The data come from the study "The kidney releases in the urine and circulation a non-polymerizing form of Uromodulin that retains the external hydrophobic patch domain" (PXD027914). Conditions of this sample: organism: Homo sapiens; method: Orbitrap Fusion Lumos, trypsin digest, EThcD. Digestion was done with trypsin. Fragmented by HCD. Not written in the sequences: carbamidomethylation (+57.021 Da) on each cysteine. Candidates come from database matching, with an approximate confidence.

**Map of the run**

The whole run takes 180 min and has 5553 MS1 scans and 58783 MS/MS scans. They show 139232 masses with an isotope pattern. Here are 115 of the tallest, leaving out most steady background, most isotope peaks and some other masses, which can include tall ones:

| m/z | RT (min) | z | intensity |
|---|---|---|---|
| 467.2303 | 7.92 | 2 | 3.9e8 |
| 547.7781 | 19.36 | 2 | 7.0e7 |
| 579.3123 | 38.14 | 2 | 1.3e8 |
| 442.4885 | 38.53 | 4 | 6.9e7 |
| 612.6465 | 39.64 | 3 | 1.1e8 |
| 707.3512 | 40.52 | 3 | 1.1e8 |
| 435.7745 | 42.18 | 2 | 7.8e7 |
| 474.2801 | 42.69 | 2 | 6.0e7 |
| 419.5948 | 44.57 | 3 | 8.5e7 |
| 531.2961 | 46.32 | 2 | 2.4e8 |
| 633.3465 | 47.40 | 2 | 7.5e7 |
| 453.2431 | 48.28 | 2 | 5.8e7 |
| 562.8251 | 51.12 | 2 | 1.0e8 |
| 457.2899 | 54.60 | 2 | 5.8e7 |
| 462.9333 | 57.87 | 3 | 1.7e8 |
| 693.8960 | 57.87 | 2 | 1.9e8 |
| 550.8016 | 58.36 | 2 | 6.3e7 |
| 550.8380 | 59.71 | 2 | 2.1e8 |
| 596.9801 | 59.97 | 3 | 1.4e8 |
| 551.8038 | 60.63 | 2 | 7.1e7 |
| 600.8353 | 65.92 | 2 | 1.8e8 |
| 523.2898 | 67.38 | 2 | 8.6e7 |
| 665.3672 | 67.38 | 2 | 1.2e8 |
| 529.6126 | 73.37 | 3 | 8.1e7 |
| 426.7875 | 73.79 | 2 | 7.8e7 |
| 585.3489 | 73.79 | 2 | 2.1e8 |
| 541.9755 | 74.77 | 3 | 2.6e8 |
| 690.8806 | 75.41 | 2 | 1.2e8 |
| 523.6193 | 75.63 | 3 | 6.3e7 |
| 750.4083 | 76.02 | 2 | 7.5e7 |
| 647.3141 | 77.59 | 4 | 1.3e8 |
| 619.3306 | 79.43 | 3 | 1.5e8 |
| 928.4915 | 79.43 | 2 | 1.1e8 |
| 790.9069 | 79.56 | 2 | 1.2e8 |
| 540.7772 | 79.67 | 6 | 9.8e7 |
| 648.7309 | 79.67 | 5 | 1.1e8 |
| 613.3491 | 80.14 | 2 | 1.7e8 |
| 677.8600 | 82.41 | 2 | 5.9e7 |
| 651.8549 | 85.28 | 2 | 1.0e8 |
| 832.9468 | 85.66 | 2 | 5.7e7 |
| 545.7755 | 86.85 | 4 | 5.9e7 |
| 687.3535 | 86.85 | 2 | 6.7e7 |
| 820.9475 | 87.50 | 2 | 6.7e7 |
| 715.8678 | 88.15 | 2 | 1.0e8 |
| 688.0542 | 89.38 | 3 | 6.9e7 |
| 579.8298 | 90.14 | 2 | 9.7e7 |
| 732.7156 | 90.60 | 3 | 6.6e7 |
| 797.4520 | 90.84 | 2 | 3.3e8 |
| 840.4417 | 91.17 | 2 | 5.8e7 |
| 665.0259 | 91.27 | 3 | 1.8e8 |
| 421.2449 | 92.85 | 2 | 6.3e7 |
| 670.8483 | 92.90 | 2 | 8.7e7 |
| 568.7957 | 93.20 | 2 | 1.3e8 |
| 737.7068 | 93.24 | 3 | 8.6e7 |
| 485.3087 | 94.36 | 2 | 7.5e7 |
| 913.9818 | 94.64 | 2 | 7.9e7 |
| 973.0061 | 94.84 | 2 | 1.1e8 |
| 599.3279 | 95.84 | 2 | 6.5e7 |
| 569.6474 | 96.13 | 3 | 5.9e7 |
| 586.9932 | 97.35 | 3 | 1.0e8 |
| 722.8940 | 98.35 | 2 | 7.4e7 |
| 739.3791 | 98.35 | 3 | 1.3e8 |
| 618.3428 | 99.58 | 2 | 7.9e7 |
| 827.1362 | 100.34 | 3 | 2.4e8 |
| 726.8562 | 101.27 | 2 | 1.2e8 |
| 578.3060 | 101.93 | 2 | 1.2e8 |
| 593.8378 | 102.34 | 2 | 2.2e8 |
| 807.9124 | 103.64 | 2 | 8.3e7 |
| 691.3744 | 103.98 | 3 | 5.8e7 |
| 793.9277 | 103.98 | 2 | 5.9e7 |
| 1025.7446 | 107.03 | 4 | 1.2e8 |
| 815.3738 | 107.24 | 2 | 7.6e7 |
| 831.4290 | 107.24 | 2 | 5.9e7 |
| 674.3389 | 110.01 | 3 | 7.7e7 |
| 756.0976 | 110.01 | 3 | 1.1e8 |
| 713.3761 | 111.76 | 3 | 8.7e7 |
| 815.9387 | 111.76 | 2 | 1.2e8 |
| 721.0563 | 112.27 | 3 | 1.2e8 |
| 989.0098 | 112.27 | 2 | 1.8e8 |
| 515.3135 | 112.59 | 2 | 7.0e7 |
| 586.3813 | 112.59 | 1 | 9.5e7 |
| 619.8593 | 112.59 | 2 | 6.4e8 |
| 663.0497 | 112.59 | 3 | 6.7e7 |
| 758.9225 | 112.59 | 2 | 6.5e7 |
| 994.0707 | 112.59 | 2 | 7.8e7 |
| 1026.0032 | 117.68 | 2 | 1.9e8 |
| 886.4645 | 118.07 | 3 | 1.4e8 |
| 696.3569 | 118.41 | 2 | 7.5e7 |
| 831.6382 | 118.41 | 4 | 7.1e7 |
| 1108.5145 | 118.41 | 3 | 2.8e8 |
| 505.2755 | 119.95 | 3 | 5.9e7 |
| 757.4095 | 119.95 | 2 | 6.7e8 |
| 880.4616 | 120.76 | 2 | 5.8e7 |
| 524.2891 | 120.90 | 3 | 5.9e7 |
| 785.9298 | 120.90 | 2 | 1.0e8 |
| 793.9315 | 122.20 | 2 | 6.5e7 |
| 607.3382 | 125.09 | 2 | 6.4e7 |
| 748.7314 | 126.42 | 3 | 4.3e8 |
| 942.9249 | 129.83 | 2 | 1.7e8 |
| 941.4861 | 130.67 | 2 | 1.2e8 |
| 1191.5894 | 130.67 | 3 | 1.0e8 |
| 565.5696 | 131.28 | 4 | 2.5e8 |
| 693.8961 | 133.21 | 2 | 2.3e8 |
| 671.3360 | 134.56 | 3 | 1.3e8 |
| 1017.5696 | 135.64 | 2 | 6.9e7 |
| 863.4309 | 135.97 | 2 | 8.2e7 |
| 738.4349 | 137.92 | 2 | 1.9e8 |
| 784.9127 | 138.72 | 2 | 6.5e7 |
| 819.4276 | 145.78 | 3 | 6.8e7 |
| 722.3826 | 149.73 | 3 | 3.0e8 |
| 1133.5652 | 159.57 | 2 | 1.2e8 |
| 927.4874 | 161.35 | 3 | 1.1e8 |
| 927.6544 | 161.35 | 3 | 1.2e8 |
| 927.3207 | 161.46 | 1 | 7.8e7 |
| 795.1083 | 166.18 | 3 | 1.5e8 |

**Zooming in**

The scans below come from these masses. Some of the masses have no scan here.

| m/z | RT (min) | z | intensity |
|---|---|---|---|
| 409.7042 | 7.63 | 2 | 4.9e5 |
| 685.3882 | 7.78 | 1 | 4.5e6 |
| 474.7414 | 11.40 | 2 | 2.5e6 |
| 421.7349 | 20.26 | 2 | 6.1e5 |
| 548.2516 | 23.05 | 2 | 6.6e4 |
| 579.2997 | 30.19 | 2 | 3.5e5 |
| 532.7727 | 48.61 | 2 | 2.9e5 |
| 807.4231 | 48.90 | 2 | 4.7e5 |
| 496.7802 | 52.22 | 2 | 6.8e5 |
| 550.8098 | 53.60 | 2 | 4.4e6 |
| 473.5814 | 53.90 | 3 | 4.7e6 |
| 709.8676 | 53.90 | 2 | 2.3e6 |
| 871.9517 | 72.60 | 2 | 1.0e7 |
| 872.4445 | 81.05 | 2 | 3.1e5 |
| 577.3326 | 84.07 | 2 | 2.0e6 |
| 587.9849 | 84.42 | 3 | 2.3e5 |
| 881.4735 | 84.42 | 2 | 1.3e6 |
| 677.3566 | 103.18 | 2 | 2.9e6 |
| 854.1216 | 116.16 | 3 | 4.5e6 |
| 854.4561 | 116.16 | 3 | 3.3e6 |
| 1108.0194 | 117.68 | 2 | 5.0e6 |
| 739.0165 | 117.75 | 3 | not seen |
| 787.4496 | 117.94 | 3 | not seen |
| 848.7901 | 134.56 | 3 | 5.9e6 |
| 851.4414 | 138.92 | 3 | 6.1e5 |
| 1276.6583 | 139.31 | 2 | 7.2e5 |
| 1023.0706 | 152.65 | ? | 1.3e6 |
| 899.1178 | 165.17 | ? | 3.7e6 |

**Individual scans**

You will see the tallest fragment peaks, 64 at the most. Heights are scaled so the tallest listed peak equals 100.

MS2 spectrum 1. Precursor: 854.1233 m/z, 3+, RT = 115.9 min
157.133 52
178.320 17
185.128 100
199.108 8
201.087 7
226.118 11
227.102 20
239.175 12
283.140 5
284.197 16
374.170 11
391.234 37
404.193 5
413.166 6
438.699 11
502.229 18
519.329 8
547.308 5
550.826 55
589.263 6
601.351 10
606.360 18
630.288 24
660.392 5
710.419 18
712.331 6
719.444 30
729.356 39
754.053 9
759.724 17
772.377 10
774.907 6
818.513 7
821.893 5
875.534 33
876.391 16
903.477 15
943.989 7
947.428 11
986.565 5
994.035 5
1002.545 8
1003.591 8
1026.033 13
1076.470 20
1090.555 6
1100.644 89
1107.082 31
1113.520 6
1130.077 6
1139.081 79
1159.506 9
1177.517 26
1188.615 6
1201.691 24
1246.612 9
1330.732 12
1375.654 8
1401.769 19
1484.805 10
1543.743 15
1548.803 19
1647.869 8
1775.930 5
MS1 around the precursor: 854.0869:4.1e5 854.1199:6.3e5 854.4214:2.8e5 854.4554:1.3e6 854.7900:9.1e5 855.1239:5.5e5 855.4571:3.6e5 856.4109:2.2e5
Ranking: {"ALVPEFQQVM[Oxidation]AETPQGVLSKPFK": "99%"}
Explained peaks: 391.23 y3, 519.33 y4, 606.36 y5, 719.44 y6, 818.51 y7, 875.53 y8, 1003.59 y9, 1100.64 y10, 550.83 y10(2+), 1201.69 y11, 601.35 y11(2+), 1330.73 y12, 1401.77 y13, 1548.80 y14, 774.91 y14(2+), 1647.87 y15, 1775.93 y16, 1026.03 y18(2+), 1090.56 y19(2+), 1139.08 y20(2+), 759.72 y20(3+), 1188.62 y21(2+), 185.13 b2, 284.20 b3, 986.57 y9-17, 1484.81 y14-64, 943.99 y17-17(2+), 994.04 y18-64(2+), 1107.08 y20-64(2+), 1130.08 y20-18(2+), 157.13 a2, 199.11 internal TP, 201.09 internal AE, 226.12 internal PQ, 227.10 internal PE, 283.14 internal PQG, 374.17 internal PEF, 404.19 internal FQQ, 502.23 internal PEFQ, 630.29 internal PEFQQ, 729.36 internal PEFQQV

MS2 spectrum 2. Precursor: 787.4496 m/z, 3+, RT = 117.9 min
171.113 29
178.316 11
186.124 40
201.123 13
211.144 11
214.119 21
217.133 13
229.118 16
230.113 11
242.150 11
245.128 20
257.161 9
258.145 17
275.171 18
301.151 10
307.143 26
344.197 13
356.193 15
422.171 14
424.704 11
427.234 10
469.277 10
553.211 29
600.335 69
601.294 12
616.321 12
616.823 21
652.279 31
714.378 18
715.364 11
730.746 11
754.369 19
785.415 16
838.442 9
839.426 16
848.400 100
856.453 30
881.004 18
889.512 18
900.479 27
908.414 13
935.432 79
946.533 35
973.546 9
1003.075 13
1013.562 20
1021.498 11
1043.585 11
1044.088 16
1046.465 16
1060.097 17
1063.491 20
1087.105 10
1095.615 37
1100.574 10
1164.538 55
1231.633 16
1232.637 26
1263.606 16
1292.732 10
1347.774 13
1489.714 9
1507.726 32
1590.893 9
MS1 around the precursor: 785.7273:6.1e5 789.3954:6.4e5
Ranking: {"AVANINGPIRDLLLGKDPLDQK": "90%"}
Explained peaks: 275.17 y2, 600.34 y5, 715.36 y6, 900.48 y8, 1013.56 y9, 889.51 y16(2+), 946.53 y17(2+), 1003.08 y18(2+), 1060.10 y19(2+), 1095.62 y20(2+), 730.75 y20(3+), 171.11 b2, 242.15 b3, 356.19 b4, 469.28 b5, 1347.77 b13, 881.00 b17(2+), 1043.59 b20(2+), 257.16 y2-18, 258.15 y2-17, 1087.11 y20-17(2+), 1044.09 b20(2+) 13C
Apparently also in the isolation window: NVSTAQIAAPFVTQSPVVMDCK [z=3] - 214.12 b2, 301.15 b3, 307.14 y2, 422.17 y3, 553.21 y4, 601.29 b6, 652.28 y5, 714.38 b7, 785.42 b8, 848.40 y7, 856.45 b9, 935.43 y8, 1063.49 y9, 1100.57 b11, 1164.54 y10, 1263.61 y11, 1507.73 y13

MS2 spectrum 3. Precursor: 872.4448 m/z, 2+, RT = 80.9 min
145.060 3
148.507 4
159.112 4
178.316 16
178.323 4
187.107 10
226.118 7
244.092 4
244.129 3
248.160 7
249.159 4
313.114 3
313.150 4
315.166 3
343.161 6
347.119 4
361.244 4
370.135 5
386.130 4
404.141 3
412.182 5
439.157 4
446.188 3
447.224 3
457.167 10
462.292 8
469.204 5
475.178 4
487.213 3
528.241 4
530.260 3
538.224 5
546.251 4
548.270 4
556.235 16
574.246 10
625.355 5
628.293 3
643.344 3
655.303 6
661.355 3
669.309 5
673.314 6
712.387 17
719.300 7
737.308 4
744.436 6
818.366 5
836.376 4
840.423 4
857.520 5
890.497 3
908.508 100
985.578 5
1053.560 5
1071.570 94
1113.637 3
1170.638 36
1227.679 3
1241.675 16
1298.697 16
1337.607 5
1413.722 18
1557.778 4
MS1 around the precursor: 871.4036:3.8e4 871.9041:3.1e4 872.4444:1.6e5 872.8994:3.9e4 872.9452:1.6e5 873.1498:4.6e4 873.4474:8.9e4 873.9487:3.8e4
Ranking: {"VSGSN[Deamidated]GAVYPVSYTLTK": "99%"}
Explained peaks: 248.16 y2, 361.24 y3, 462.29 y4, 625.36 y5, 712.39 y6, 908.51 y8, 1071.57 y9, 1170.64 y10, 1241.68 y11, 1298.70 y12, 1413.72 y13, 1557.78 y15, 187.11 b2, 244.13 b3, 446.19 b5, 574.25 b7, 673.31 b8, 836.38 b9, 890.50 y8-18, 1053.56 y9-18, 226.12 b3-18, 313.15 b4-18, 556.24 b7-18, 655.30 b8-18, 818.37 b9-18, 159.11 a2, 546.25 a7, 145.06 internal SG, 244.09 internal N[Deamidated]GA, 343.16 internal N[Deamidated]GAV, 347.12 internal SGSN[Deamidated], 447.22 internal YPVS, 548.27 internal PVSYT, 661.36 internal PVSYTL

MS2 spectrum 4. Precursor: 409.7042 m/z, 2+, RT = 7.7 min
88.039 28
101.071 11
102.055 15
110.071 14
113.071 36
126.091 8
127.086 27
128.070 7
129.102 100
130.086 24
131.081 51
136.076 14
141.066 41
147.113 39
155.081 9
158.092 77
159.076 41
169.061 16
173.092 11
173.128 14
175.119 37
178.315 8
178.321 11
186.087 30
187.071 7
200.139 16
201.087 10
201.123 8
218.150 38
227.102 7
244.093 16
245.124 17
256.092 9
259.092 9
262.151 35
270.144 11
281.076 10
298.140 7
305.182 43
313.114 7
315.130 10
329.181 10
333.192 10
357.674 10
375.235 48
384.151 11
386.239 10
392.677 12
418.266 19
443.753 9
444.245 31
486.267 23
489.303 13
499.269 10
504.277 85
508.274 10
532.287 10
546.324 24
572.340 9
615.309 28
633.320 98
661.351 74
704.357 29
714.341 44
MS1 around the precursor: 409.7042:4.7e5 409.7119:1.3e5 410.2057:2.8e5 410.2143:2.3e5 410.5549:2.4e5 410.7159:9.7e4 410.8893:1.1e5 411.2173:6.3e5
Ranking: {"NAEEISR": "98%"}
Explained peaks: 175.12 y1, 262.15 y2, 375.24 y3, 504.28 y4, 633.32 y5, 704.36 y6, 186.09 b2, 315.13 b3, 245.12 y2-17, 486.27 y4-18, 615.31 y5-18, 169.06 b2-17, 158.09 a2, 102.06 imm(E)

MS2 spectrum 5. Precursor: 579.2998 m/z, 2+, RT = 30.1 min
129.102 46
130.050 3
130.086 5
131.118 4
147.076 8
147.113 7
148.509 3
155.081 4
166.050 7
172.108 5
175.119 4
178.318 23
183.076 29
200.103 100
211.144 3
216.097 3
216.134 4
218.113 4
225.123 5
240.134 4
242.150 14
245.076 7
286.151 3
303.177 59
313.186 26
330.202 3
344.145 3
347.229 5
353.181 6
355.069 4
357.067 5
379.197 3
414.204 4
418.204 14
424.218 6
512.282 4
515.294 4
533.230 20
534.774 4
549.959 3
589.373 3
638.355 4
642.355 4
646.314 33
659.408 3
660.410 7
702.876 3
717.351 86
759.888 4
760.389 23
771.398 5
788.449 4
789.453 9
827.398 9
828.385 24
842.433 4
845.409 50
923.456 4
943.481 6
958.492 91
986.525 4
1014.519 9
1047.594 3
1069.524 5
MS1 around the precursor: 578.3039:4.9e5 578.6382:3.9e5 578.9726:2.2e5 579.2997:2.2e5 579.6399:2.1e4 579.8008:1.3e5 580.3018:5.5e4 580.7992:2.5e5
Ranking: {"AQLQALDDQR": "99%"}
Explained peaks: 175.12 y1, 303.18 y2, 418.20 y3, 533.23 y4, 646.31 y5, 717.35 y6, 845.41 y7, 958.49 y8, 200.10 b2, 313.19 b3, 512.28 b5, 286.15 y2-17, 827.40 y7-18, 828.39 y7-17, 414.20 y7-18(2+), 1069.52 y9-17, 534.77 y9-18(2+), 183.08 b2-17, 424.22 b4-17, 172.11 a2, 242.15 internal QL, 344.15 internal LDD

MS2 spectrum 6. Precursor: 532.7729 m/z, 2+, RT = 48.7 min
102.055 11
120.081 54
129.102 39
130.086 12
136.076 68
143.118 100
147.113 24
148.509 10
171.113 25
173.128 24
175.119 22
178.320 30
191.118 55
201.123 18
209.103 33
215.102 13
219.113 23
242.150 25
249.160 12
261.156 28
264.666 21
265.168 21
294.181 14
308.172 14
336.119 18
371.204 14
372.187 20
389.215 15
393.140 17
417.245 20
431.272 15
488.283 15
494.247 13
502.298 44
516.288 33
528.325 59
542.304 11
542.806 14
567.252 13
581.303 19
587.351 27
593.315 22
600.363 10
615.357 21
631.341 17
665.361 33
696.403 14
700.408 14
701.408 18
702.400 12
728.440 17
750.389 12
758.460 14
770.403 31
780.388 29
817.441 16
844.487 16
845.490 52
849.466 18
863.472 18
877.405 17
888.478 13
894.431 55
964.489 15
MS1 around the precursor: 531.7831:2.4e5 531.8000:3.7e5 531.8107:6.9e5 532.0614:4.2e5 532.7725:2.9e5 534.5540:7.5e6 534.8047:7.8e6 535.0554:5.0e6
Ranking: {"GLNDYLQNK": "99%"}
Explained peaks: 147.11 y1, 261.16 y2, 389.22 y3, 502.30 y4, 665.36 y5, 780.39 y6, 894.43 y7, 171.11 b2, 129.10 y1-18, 130.09 y1-17, 371.20 y3-18, 372.19 y3-17, 877.41 y7-17, 143.12 a2, 393.14 internal NDY, 136.08 imm(Y)
Apparently also in the isolation window: AHVTKPVVSYIAGVTAPAGKR [z=4] - 175.12 y1, 209.10 b2, 308.17 b3, 431.27 y4, 528.33 y5, 700.41 y7

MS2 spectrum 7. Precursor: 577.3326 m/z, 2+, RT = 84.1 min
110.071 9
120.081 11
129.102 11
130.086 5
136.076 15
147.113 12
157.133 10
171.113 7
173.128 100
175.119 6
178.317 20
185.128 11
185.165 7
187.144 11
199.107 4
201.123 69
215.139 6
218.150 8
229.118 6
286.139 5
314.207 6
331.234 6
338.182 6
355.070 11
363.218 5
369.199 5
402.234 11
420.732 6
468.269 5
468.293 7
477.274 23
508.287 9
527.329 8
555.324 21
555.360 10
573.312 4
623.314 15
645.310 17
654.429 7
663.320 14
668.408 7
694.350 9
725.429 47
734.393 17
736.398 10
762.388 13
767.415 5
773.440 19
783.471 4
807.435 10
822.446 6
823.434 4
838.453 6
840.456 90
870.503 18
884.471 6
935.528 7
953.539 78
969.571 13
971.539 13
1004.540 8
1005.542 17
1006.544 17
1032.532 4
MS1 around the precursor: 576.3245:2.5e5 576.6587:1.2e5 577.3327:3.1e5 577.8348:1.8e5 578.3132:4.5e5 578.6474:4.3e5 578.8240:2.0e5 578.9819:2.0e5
Ranking: {"SLLDGLSHLAK": "99%"}
Explained peaks: 147.11 y1, 218.15 y2, 331.23 y3, 468.29 y4, 555.32 y5, 668.41 y6, 725.43 y7, 363.22 y7(2+), 840.46 y8, 420.73 y8(2+), 953.54 y9, 477.27 y9(2+), 201.12 b2, 314.21 b3, 823.43 b8, 129.10 y1-18, 130.09 y1-17, 822.45 y8-18, 935.53 y9-18, 468.27 y9-18(2+), 173.13 a2, 157.13 internal LA-28, 171.11 internal GL, 185.13 internal LA, 229.12 internal LD, 286.14 internal LDG, 338.18 internal LSH, 110.07 imm(H)
Apparently also in the isolation window: RANSFSVPTPDLSTLK [z=3] - 663.32 b6, 762.39 b7, 773.44 y7, 971.54 y9

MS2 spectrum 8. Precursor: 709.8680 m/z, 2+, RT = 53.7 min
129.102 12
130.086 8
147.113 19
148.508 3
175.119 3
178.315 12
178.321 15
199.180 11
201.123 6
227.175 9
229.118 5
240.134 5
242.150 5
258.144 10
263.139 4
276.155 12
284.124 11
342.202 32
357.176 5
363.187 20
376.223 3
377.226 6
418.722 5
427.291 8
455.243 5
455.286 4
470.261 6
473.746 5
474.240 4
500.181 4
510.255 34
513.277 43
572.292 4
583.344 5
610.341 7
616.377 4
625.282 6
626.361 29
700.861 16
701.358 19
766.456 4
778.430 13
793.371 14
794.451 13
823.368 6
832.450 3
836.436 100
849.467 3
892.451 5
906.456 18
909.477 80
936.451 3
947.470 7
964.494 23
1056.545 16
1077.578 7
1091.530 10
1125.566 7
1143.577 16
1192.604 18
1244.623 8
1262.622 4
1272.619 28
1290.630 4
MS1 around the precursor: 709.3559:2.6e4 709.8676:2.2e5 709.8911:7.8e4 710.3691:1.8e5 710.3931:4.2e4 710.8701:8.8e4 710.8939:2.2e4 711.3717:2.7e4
Ranking: {"RLAGDLPADFSEK": "99%"}
Explained peaks: 147.11 y1, 276.16 y2, 363.19 y3, 510.26 y4, 625.28 y5, 793.37 y7, 906.46 y8, 1262.62 y12, 513.28 b5, 626.36 b6, 794.45 b8, 909.48 b9, 455.24 b9(2+), 1056.55 b10, 1143.58 b11, 572.29 b11(2+), 1272.62 b12, 129.10 y1-18, 130.09 y1-17, 258.14 y2-18, 1244.62 y12-18, 892.45 b9-17, 1125.57 b11-18, 766.46 a8, 700.86 parent-18(2+), 701.36 parent-17(2+), 201.12 internal DL-28, 229.12 internal DL, 242.15 internal LAG, 284.12 internal PAD, 357.18 internal LAGD
Apparently also in the isolation window: ILDIQPEGLHQR [z=2] - 175.12 y1, 227.18 b2, 342.20 b3, 455.29 b4, 583.34 b5, 610.34 y5, 836.44 y7, 964.49 y8, 1077.58 y9, 1192.60 y10

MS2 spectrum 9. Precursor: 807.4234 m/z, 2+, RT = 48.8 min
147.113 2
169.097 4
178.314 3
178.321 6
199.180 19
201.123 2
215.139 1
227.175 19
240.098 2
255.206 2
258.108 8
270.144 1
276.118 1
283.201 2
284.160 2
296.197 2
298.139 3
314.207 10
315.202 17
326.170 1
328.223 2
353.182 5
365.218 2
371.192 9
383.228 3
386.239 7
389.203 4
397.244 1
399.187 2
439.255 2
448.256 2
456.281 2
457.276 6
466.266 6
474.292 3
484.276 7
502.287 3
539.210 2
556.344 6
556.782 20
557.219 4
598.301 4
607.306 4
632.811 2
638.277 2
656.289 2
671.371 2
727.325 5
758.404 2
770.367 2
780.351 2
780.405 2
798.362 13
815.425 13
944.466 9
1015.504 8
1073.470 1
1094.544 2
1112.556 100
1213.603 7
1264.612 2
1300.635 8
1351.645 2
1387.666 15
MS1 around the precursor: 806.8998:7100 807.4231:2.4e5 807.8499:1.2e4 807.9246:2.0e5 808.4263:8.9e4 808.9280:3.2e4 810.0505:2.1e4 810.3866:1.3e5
Ranking: {"LLSSTPAEGSDVAAPAK": "99%"}
Explained peaks: 147.11 y1, 315.20 y3, 386.24 y4, 457.28 y5, 556.34 y6, 671.37 y7, 758.40 y8, 815.43 y9, 944.47 y10, 1015.50 y11, 1112.56 y12, 556.78 y12(2+), 1213.60 y13, 607.31 y13(2+), 1300.64 y14, 1387.67 y15, 227.18 b2, 314.21 b3, 502.29 b5, 201.12 y2-17, 371.19 y8-17(2+), 1094.54 y12-18, 598.30 y13-18(2+), 296.20 b3-18, 383.23 b4-18, 484.28 b5-18, 199.18 a2, 474.29 a5, 169.10 internal PA, 240.10 internal AEG-18, 258.11 internal AEG, 270.14 internal TPA, 276.12 internal SST, 298.14 internal PAE, 389.20 internal LSST, 399.19 internal TPAE, 557.22 internal PAEGSD

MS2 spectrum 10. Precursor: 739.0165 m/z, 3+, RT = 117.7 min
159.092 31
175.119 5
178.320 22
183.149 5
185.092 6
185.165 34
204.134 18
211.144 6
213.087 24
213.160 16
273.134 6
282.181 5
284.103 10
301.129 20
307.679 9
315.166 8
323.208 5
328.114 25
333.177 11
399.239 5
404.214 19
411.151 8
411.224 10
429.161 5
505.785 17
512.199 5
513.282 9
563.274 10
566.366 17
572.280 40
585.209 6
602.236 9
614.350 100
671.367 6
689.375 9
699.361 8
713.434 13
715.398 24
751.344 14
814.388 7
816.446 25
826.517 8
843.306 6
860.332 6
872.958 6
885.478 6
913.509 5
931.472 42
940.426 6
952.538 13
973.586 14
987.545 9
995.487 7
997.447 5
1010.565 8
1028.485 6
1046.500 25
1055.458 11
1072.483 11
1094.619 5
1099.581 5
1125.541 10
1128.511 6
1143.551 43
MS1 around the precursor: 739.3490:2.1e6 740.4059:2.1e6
Ranking: {"LVWNWDSGNPDDTTPLAEGK": "50%", "LVWNWDSGNPDDTTPIAEGK": "50%"}
Mass alone cannot separate the I and L versions.
Explained peaks under the best match: 204.13 y2, 333.18 y3, 404.21 y4, 614.35 y6, 307.68 y6(2+), 715.40 y7, 816.45 y8, 931.47 y9, 1046.50 y10, 1143.55 y11, 572.28 y11(2+), 213.16 b2, 399.24 b3, 513.28 b4, 699.36 b5, 814.39 b6, 1072.48 b9, 315.17 y3-18, 1028.49 y10-18, 1125.54 y11-18, 563.27 y11-18(2+), 940.43 b8-18, 1055.46 b9-17, 185.17 a2, 671.37 a5, 183.15 internal PL-28, 185.09 internal PD-28, 211.14 internal PL, 213.09 internal PD, 273.13 internal WN-28, 282.18 internal PLA, 301.13 internal WN, 328.11 internal PDD, 411.22 internal PLAE, 429.16 internal PDDT, 602.24 internal WNWD, 159.09 imm(W)

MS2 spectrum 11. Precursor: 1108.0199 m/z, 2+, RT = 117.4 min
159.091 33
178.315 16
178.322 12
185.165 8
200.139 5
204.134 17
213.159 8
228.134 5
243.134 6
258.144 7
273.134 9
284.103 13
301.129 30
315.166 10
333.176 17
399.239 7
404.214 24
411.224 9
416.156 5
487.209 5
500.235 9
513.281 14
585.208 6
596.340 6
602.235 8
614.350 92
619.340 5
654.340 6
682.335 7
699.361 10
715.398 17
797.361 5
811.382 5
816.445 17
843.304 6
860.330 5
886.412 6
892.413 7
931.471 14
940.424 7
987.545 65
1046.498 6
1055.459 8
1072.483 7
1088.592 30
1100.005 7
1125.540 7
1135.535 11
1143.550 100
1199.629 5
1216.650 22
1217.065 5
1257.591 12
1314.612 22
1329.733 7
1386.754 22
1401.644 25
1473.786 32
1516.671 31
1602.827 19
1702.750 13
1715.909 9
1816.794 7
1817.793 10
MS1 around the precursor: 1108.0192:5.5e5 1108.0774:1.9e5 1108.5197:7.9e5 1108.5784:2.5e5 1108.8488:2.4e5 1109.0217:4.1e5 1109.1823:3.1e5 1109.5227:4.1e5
Ranking: {"LVWNWDSGNPDDTTPLAEGK": "50%", "LVWNWDSGNPDDTTPIAEGK": "50%"}
Mass alone cannot separate the I and L versions.
Explained peaks under the best match: 204.13 y2, 333.18 y3, 404.21 y4, 614.35 y6, 715.40 y7, 816.45 y8, 931.47 y9, 1046.50 y10, 1143.55 y11, 1257.59 y12, 1314.61 y13, 1401.64 y14, 1516.67 y15, 1702.75 y16, 1816.79 y17, 213.16 b2, 399.24 b3, 513.28 b4, 699.36 b5, 1072.48 b9, 315.17 y3-18, 596.34 y6-18, 1125.54 y11-18, 682.34 b5-17, 797.36 b6-17, 940.42 b8-18, 1055.46 b9-17, 185.17 a2, 273.13 internal WN-28, 301.13 internal WN, 411.22 internal PLAE, 416.16 internal NWD, 487.21 internal WNW, 602.24 internal WNWD, 159.09 imm(W), 1817.79 y17 13C

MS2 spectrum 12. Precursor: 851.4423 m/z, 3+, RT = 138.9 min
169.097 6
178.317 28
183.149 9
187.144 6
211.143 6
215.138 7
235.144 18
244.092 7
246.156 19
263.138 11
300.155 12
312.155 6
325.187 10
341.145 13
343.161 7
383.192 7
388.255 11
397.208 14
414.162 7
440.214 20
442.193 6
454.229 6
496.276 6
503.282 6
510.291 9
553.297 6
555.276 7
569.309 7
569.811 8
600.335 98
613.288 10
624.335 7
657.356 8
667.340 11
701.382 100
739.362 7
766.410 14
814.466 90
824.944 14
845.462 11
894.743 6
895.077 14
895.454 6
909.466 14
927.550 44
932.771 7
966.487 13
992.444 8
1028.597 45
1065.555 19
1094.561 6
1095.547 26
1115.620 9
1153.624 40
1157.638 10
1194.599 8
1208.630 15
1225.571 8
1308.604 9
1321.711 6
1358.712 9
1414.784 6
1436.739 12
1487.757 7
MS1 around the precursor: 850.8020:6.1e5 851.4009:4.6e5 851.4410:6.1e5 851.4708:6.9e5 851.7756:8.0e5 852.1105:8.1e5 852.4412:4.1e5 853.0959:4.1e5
Ranking: {"ADLPINDLNVESNETLITPDQLK": "99%"}
Explained peaks: 388.26 y3, 503.28 y4, 600.34 y5, 701.38 y6, 814.47 y7, 927.55 y8, 1028.60 y9, 1157.64 y10, 1358.71 y12, 1487.76 y13, 300.16 b3, 397.21 b4, 510.29 b5, 624.34 b6, 739.36 b7, 966.49 b9, 1065.56 b10, 1194.60 b11, 183.15 internal LP-28, 187.14 internal TL-28, 211.14 internal LP, 215.14 internal TL, 244.09 internal NE, 325.19 internal PIN, 341.15 internal PDQ, 343.16 internal IND, 440.21 internal PIND, 442.19 internal TPDQ, 454.23 internal PDQL, 553.30 internal PINDL, 667.34 internal PINDLN

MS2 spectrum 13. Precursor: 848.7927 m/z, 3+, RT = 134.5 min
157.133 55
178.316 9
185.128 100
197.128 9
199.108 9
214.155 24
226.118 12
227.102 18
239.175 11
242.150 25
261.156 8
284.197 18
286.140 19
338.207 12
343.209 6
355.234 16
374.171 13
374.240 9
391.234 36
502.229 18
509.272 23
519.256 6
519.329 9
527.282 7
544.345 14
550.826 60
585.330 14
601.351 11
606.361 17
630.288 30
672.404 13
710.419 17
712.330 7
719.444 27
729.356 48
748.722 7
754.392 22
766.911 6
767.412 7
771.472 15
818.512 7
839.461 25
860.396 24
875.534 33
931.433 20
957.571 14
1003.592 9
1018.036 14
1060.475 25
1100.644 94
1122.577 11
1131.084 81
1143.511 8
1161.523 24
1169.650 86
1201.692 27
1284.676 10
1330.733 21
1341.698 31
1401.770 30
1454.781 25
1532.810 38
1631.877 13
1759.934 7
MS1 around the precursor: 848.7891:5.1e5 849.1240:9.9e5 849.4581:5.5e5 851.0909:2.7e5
Relative to scan 1, the neutral mass is about 15.99 Da lighter. The peaks in common include that scan's y8, y9, y10, y10(2+), y11, y11(2+), y12 and y13. Moved by the same mass, divided by the ion's charge: that scan's y14 to 1532.81, y14(2+) to 766.91, y15 to 1631.88, y16 to 1759.93, y18(2+) to 1018.04.
Ranking: {"ALVPEFQQVMAETPQGVLSKPFK": "99%"}
Explained peaks: 391.23 y3, 519.33 y4, 606.36 y5, 719.44 y6, 818.51 y7, 875.53 y8, 1003.59 y9, 1100.64 y10, 550.83 y10(2+), 1201.69 y11, 601.35 y11(2+), 1330.73 y12, 1401.77 y13, 1532.81 y14, 766.91 y14(2+), 1631.88 y15, 1759.93 y16, 1018.04 y18(2+), 1131.08 y20(2+), 754.39 y20(3+), 185.13 b2, 284.20 b3, 1122.58 y20-17(2+), 767.41 b7-18, 157.13 a2, 197.13 internal VP, 199.11 internal TP, 226.12 internal PQ, 227.10 internal PE, 374.17 internal PEF, 502.23 internal PEFQ, 630.29 internal PEFQQ, 729.36 internal PEFQQV
Apparently also in the isolation window: QLLGDPDSVVQGLLNK [z=2] - 242.15 b2, 261.16 y2, 355.23 b3, 374.24 y3, 527.28 b5, 544.35 y5, 672.40 y6, 771.47 y7, 957.57 y9, 1169.65 y11, 1284.68 y12, 1341.70 y13, 1454.78 y14

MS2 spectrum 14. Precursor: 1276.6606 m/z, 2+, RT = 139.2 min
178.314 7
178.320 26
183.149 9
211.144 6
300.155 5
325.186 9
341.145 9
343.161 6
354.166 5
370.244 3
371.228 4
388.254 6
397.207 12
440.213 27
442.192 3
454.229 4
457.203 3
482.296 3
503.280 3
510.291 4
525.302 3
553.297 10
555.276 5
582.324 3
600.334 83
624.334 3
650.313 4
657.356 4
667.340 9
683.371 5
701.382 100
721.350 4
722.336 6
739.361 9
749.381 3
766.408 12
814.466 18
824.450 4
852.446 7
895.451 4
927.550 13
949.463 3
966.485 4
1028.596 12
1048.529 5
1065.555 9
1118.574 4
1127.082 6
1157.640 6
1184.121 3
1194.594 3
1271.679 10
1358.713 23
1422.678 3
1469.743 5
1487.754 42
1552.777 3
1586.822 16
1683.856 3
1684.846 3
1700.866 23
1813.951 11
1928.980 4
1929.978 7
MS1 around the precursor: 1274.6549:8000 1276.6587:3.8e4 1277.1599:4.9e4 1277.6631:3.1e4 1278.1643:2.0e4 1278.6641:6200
Same neutral mass as scan 12, in a different charge state and at about the same time. The peaks in common include scan 12's y5, y6, y7, y8, y9, y10, y12 and y13.
Ranking: {"ADLPINDLNVESNETLITPDQLK": "99%"}
Explained peaks: 388.25 y3, 503.28 y4, 600.33 y5, 701.38 y6, 814.47 y7, 927.55 y8, 1028.60 y9, 1157.64 y10, 1271.68 y11, 1358.71 y12, 1487.75 y13, 1586.82 y14, 1700.87 y15, 1813.95 y16, 1928.98 y17, 1127.08 y20(2+), 300.16 b3, 397.21 b4, 510.29 b5, 624.33 b6, 739.36 b7, 852.45 b8, 966.49 b9, 1065.56 b10, 1194.59 b11, 370.24 y3-18, 371.23 y3-17, 582.32 y5-18, 683.37 y6-18, 1469.74 y13-18, 1118.57 y20-17(2+), 721.35 b7-18, 722.34 b7-17, 949.46 b9-17, 1048.53 b10-17, 482.30 a5, 824.45 a8, 183.15 internal LP-28, 211.14 internal LP, 325.19 internal PIN, 341.15 internal PDQ, 343.16 internal IND, 440.21 internal PIND, 442.19 internal TPDQ, 454.23 internal PDQL, 457.20 internal NDLN, 553.30 internal PINDL, 667.34 internal PINDLN, 1929.98 y17 13C

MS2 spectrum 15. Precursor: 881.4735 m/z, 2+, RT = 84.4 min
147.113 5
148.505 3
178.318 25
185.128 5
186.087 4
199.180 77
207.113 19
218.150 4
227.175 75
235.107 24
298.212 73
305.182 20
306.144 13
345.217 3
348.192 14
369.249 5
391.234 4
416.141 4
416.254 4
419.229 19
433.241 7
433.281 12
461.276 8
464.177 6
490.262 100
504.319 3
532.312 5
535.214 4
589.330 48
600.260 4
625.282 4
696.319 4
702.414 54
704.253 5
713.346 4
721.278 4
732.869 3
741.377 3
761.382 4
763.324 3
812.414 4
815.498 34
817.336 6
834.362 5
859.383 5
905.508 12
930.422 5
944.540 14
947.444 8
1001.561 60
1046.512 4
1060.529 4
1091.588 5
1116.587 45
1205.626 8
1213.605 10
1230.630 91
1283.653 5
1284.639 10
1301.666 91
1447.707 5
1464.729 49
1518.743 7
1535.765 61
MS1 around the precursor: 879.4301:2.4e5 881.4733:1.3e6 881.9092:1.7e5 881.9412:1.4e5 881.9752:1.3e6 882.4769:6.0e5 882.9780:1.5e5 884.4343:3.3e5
Ranking: {"IIAYANDGEILVGQSAK": "99%"}
Explained peaks: 147.11 y1, 218.15 y2, 305.18 y3, 433.24 y4, 490.26 y5, 589.33 y6, 702.41 y7, 815.50 y8, 944.54 y9, 1001.56 y10, 1116.59 y11, 1230.63 y12, 1301.67 y13, 1464.73 y14, 732.87 y14(2+), 1535.77 y15, 227.18 b2, 298.21 b3, 461.28 b4, 532.31 b5, 761.38 b7, 947.44 b9, 1060.53 b10, 1213.61 y12-17, 1283.65 y13-18, 1284.64 y13-17, 1447.71 y14-17, 1518.74 y15-17, 930.42 b9-17, 199.18 a2, 433.28 a4, 504.32 a5, 185.13 internal IA, 186.09 internal AN, 207.11 internal AY-28, 235.11 internal AY, 306.14 internal AYA, 348.19 internal IAY, 416.14 internal NDGE, 419.23 internal IAYA, 464.18 internal YAND

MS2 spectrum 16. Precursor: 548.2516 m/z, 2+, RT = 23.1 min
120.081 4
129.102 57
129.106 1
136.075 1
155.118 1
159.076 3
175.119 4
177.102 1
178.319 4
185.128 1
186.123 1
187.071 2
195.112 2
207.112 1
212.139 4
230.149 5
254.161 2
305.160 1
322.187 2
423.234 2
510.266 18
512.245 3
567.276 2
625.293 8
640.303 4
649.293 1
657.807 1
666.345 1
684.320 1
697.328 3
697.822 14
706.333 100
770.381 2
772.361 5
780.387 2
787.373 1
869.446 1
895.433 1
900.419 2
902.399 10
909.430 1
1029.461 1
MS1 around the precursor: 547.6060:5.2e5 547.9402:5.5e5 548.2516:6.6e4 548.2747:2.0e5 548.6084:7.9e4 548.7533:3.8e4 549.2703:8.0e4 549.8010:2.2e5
Ranking: {"DAENVDAAYK": "70%", "DAENVEGAYK": "15%"}
The evidence is split between these peptides.
Explained peaks under the best match: 567.28 y5, 666.35 y6, 780.39 y7, 909.43 y8, 187.07 b2, 129.10 y1-18, 159.08 a2, 136.08 imm(Y)

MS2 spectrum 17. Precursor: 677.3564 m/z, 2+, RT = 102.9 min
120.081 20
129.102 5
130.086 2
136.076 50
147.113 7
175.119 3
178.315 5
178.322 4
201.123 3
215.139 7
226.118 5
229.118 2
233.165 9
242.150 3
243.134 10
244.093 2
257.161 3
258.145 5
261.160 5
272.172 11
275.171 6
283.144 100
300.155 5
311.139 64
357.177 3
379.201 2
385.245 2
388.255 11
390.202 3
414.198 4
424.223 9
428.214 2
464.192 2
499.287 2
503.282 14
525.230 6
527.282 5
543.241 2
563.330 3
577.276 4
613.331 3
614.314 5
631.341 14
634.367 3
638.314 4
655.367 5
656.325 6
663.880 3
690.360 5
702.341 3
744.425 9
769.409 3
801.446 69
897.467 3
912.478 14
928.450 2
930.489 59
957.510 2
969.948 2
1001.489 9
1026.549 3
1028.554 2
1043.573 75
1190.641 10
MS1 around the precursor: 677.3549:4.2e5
Ranking: {"YFLEGLQDLQK": "99%"}
Explained peaks: 147.11 y1, 275.17 y2, 388.26 y3, 503.28 y4, 631.34 y5, 744.43 y6, 801.45 y7, 930.49 y8, 1043.57 y9, 1190.64 y10, 311.14 b2, 424.22 b3, 129.10 y1-18, 130.09 y1-17, 257.16 y2-18, 258.15 y2-17, 613.33 y5-18, 614.31 y5-17, 912.48 y8-18, 1026.55 y9-17, 283.14 a2, 201.12 internal DL-28, 215.14 internal LE-28, 229.12 internal DL, 233.17 internal FL-28, 242.15 internal LQ, 243.13 internal LE, 244.09 internal QD, 261.16 internal FL, 300.16 internal LEG, 357.18 internal LQD, 390.20 internal FLE, 414.20 internal GLQD, 428.21 internal EGLQ, 120.08 imm(F), 136.08 imm(Y)

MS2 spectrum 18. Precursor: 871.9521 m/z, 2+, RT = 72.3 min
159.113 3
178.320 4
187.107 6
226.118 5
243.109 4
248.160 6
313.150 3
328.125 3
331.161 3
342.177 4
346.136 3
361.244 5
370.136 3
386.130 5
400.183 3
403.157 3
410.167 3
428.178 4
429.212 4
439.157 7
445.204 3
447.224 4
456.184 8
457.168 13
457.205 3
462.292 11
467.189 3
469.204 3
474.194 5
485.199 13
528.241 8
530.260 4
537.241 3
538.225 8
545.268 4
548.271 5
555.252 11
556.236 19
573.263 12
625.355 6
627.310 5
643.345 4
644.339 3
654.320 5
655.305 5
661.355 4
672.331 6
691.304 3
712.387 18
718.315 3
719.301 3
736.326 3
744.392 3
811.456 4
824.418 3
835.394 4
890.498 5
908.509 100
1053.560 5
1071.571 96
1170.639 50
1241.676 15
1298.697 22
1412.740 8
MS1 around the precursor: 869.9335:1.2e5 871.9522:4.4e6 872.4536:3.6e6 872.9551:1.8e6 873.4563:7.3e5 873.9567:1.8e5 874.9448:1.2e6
Relative to scan 3, the neutral mass is about 0.99 Da lighter. Shared peaks include that scan's y4, y5, y6, y8, y9, y10, y11 and y12. Moved by the same mass: scan 3's b5 to 445.20, b7 to 573.26, b8 to 672.33, b9 to 835.39, y13 to 1412.74.
Ranking: {"VSGSNGAVYPVSYTLTK": "99%"}
Explained peaks: 248.16 y2, 361.24 y3, 462.29 y4, 625.36 y5, 712.39 y6, 811.46 y7, 908.51 y8, 1071.57 y9, 1170.64 y10, 1241.68 y11, 1298.70 y12, 1412.74 y13, 187.11 b2, 331.16 b4, 445.20 b5, 573.26 b7, 672.33 b8, 835.39 b9, 890.50 y8-18, 1053.56 y9-18, 226.12 b3-18, 313.15 b4-18, 428.18 b5-17, 485.20 b6-17, 555.25 b7-18, 556.24 b7-17, 654.32 b8-18, 655.31 b8-17, 159.11 a2, 545.27 a7, 644.34 a8, 243.11 internal NGA, 342.18 internal NGAV, 346.14 internal SGSN, 447.22 internal YPVS, 548.27 internal PVSYT, 661.36 internal PVSYTL

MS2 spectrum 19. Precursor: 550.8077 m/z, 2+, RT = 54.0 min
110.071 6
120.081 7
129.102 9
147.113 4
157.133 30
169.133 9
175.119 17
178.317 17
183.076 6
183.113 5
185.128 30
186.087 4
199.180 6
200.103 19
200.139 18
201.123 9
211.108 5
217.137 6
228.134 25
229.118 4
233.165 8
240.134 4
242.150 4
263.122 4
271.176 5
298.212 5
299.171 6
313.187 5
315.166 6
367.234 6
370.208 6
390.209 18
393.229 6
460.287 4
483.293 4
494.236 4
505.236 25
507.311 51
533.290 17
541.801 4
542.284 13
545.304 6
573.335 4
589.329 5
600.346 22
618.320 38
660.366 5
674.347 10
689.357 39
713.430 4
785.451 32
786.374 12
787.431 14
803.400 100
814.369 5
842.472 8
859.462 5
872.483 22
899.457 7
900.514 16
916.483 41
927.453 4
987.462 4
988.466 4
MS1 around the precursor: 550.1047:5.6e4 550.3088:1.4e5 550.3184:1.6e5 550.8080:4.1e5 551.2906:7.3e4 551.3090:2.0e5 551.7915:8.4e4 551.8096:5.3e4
Ranking: {"ALINALDSQR": "99%"}
Explained peaks: 175.12 y1, 390.21 y3, 505.24 y4, 618.32 y5, 689.36 y6, 803.40 y7, 916.48 y8, 185.13 b2, 298.21 b3, 483.29 b5, 786.37 y7-17, 899.46 y8-17, 157.13 a2, 541.80 parent-18(2+), 186.09 internal NA, 200.14 internal IN-28, 201.12 internal LD-28, 228.13 internal IN, 229.12 internal LD, 299.17 internal INA

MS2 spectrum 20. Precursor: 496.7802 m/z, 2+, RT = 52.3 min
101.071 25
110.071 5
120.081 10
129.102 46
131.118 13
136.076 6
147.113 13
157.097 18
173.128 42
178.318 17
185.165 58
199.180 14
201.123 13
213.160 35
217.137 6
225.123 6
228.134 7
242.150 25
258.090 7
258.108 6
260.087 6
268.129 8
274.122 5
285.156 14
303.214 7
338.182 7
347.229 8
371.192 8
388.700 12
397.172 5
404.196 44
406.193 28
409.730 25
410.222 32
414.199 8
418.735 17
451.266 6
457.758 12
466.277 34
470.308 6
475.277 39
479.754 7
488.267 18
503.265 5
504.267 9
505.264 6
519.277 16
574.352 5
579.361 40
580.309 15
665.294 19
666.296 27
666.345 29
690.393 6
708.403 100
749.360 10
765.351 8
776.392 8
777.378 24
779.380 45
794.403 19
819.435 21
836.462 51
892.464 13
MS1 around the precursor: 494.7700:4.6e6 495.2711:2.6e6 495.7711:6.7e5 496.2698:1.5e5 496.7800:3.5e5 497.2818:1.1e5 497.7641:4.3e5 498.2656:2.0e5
Ranking: {"[Carbamyl]-LQEIYRK": "80%"}
Explained peaks: 147.11 y1, 303.21 y2, 466.28 y3, 579.36 y4, 708.40 y5, 836.46 y6, 418.74 y6(2+), 157.10 b1, 285.16 b2, 414.20 b3, 690.39 y5-18, 819.44 y6-17, 409.73 y6-18(2+), 410.22 y6-17(2+), 268.13 b2-17, 397.17 b3-17, 129.10 a1, 488.27 parent-17(2+), 371.19 internal QEI, 101.07 imm(Q), 136.08 imm(Y)

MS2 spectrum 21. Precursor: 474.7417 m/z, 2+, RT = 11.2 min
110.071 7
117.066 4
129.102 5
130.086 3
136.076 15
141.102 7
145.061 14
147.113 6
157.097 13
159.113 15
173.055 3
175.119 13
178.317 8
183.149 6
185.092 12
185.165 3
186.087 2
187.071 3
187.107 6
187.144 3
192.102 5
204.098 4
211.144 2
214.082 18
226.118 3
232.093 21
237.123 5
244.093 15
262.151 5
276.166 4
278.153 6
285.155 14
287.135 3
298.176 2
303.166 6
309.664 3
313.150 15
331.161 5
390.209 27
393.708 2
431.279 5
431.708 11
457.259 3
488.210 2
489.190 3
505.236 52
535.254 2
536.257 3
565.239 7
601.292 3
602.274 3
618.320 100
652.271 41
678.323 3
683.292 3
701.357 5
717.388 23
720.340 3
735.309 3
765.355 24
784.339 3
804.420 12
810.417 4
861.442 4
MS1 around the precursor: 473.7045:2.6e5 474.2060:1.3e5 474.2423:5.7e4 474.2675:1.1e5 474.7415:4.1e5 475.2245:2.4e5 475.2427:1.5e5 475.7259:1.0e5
Ranking: {"SVGSLSQDR": "70%"}
Explained peaks: 175.12 y1, 505.24 y4, 618.32 y5, 309.66 y5(2+), 861.44 y8, 187.11 b2, 331.16 b4, 488.21 y4-17, 601.29 y5-17, 226.12 b3-18, 313.15 b4-18, 159.11 a2, 303.17 a4

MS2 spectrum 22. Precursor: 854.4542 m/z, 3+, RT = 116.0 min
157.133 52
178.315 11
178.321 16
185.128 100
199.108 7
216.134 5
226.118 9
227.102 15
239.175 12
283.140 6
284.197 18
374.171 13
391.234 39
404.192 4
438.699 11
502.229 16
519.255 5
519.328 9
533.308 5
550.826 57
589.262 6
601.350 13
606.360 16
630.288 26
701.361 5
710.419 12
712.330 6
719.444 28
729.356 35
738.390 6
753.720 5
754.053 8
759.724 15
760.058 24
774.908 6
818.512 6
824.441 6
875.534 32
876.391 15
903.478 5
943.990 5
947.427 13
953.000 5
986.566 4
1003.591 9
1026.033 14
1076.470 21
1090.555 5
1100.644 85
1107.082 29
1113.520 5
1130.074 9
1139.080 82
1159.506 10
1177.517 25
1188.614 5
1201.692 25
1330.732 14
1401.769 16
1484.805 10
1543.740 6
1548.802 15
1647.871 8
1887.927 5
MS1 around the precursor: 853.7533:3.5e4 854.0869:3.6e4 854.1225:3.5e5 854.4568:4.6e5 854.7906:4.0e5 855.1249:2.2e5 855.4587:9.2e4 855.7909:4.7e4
Ranking: {"ALVPEFQQVM[Oxidation]AETPQGVLSKPFK picked at isotope +1": "99%"}
Explained peaks: 391.23 y3, 519.33 y4, 606.36 y5, 719.44 y6, 818.51 y7, 875.53 y8, 1003.59 y9, 1100.64 y10, 550.83 y10(2+), 1201.69 y11, 601.35 y11(2+), 1330.73 y12, 1401.77 y13, 1548.80 y14, 774.91 y14(2+), 1647.87 y15, 824.44 y15(2+), 1026.03 y18(2+), 1090.56 y19(2+), 1139.08 y20(2+), 759.72 y20(3+), 1188.61 y21(2+), 185.13 b2, 284.20 b3, 986.57 y9-17, 1484.81 y14-64, 943.99 y17-17(2+), 1107.08 y20-64(2+), 1130.07 y20-18(2+), 157.13 a2, 199.11 internal TP, 216.13 internal SK, 226.12 internal PQ, 227.10 internal PE, 283.14 internal PQG, 374.17 internal PEF, 404.19 internal FQQ, 502.23 internal PEFQ, 630.29 internal PEFQQ, 729.36 internal PEFQQV, 760.06 y20(3+) 13C

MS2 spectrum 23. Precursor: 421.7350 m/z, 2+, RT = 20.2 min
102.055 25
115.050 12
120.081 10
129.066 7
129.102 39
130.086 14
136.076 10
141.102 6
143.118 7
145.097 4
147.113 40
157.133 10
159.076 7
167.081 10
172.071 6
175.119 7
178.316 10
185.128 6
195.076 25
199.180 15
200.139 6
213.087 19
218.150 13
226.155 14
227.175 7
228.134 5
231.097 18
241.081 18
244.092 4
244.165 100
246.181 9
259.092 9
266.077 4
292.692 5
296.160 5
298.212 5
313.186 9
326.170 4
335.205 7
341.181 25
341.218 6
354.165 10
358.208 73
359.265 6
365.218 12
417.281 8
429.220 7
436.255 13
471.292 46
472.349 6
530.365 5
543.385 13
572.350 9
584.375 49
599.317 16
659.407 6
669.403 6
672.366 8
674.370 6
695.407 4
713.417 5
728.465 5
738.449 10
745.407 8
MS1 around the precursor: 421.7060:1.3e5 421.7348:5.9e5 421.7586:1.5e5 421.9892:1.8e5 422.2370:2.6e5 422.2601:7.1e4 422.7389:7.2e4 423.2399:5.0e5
Ranking: {"EELINPK": "99%"}
Explained peaks: 147.11 y1, 244.17 y2, 358.21 y3, 471.29 y4, 584.38 y5, 292.69 y5(2+), 713.42 y6, 259.09 b2, 129.10 y1-18, 130.09 y1-17, 226.16 y2-18, 341.18 y3-17, 695.41 y6-18, 241.08 b2-18, 354.17 b3-18, 102.06 a1, 231.10 a2, 199.18 internal LI-28, 200.14 internal IN-28, 227.18 internal LI, 228.13 internal IN, 341.22 internal LIN
Apparently also in the isolation window: GGEYAFAK [z=2] - 115.05 b2, 218.15 y2, 244.09 b3, 365.22 y3, 436.26 y4, 599.32 y5

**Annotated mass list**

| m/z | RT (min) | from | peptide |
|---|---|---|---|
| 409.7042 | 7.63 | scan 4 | NAEEISR |
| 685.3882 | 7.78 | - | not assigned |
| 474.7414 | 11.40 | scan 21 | SVGSLSQDR (uncertain) |
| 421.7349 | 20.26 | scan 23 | EELINPK |
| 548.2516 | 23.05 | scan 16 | DAENVDAAYK (uncertain) |
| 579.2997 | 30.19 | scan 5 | AQLQALDDQR |
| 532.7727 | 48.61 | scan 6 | GLNDYLQNK |
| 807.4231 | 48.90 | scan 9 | LLSSTPAEGSDVAAPAK |
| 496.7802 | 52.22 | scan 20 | [Carbamyl]-LQEIYRK (uncertain) |
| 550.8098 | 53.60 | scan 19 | ALINALDSQR |
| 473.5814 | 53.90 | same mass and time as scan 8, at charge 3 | RLAGDLPADFSEK |
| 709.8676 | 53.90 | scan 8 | RLAGDLPADFSEK |
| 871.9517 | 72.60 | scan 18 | VSGSNGAVYPVSYTLTK |
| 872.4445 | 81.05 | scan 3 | VSGSN[Deamidated]GAVYPVSYTLTK |
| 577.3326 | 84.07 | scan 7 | SLLDGLSHLAK |
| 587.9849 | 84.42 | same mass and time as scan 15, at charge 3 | IIAYANDGEILVGQSAK |
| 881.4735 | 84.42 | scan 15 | IIAYANDGEILVGQSAK |
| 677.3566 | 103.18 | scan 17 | YFLEGLQDLQK |
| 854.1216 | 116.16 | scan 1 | ALVPEFQQVM[Oxidation]AETPQGVLSKPFK |
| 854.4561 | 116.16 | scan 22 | ALVPEFQQVM[Oxidation]AETPQGVLSKPFK picked at isotope +1 |
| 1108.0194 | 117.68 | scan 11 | LVWNWDSGNPDDTTPLAEGK (I or L uncertain) |
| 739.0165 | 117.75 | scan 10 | LVWNWDSGNPDDTTPLAEGK (I or L uncertain) |
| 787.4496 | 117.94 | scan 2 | AVANINGPIRDLLLGKDPLDQK |
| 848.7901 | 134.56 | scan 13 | ALVPEFQQVMAETPQGVLSKPFK |
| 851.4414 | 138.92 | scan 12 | ADLPINDLNVESNETLITPDQLK |
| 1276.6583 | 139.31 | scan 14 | ADLPINDLNVESNETLITPDQLK |
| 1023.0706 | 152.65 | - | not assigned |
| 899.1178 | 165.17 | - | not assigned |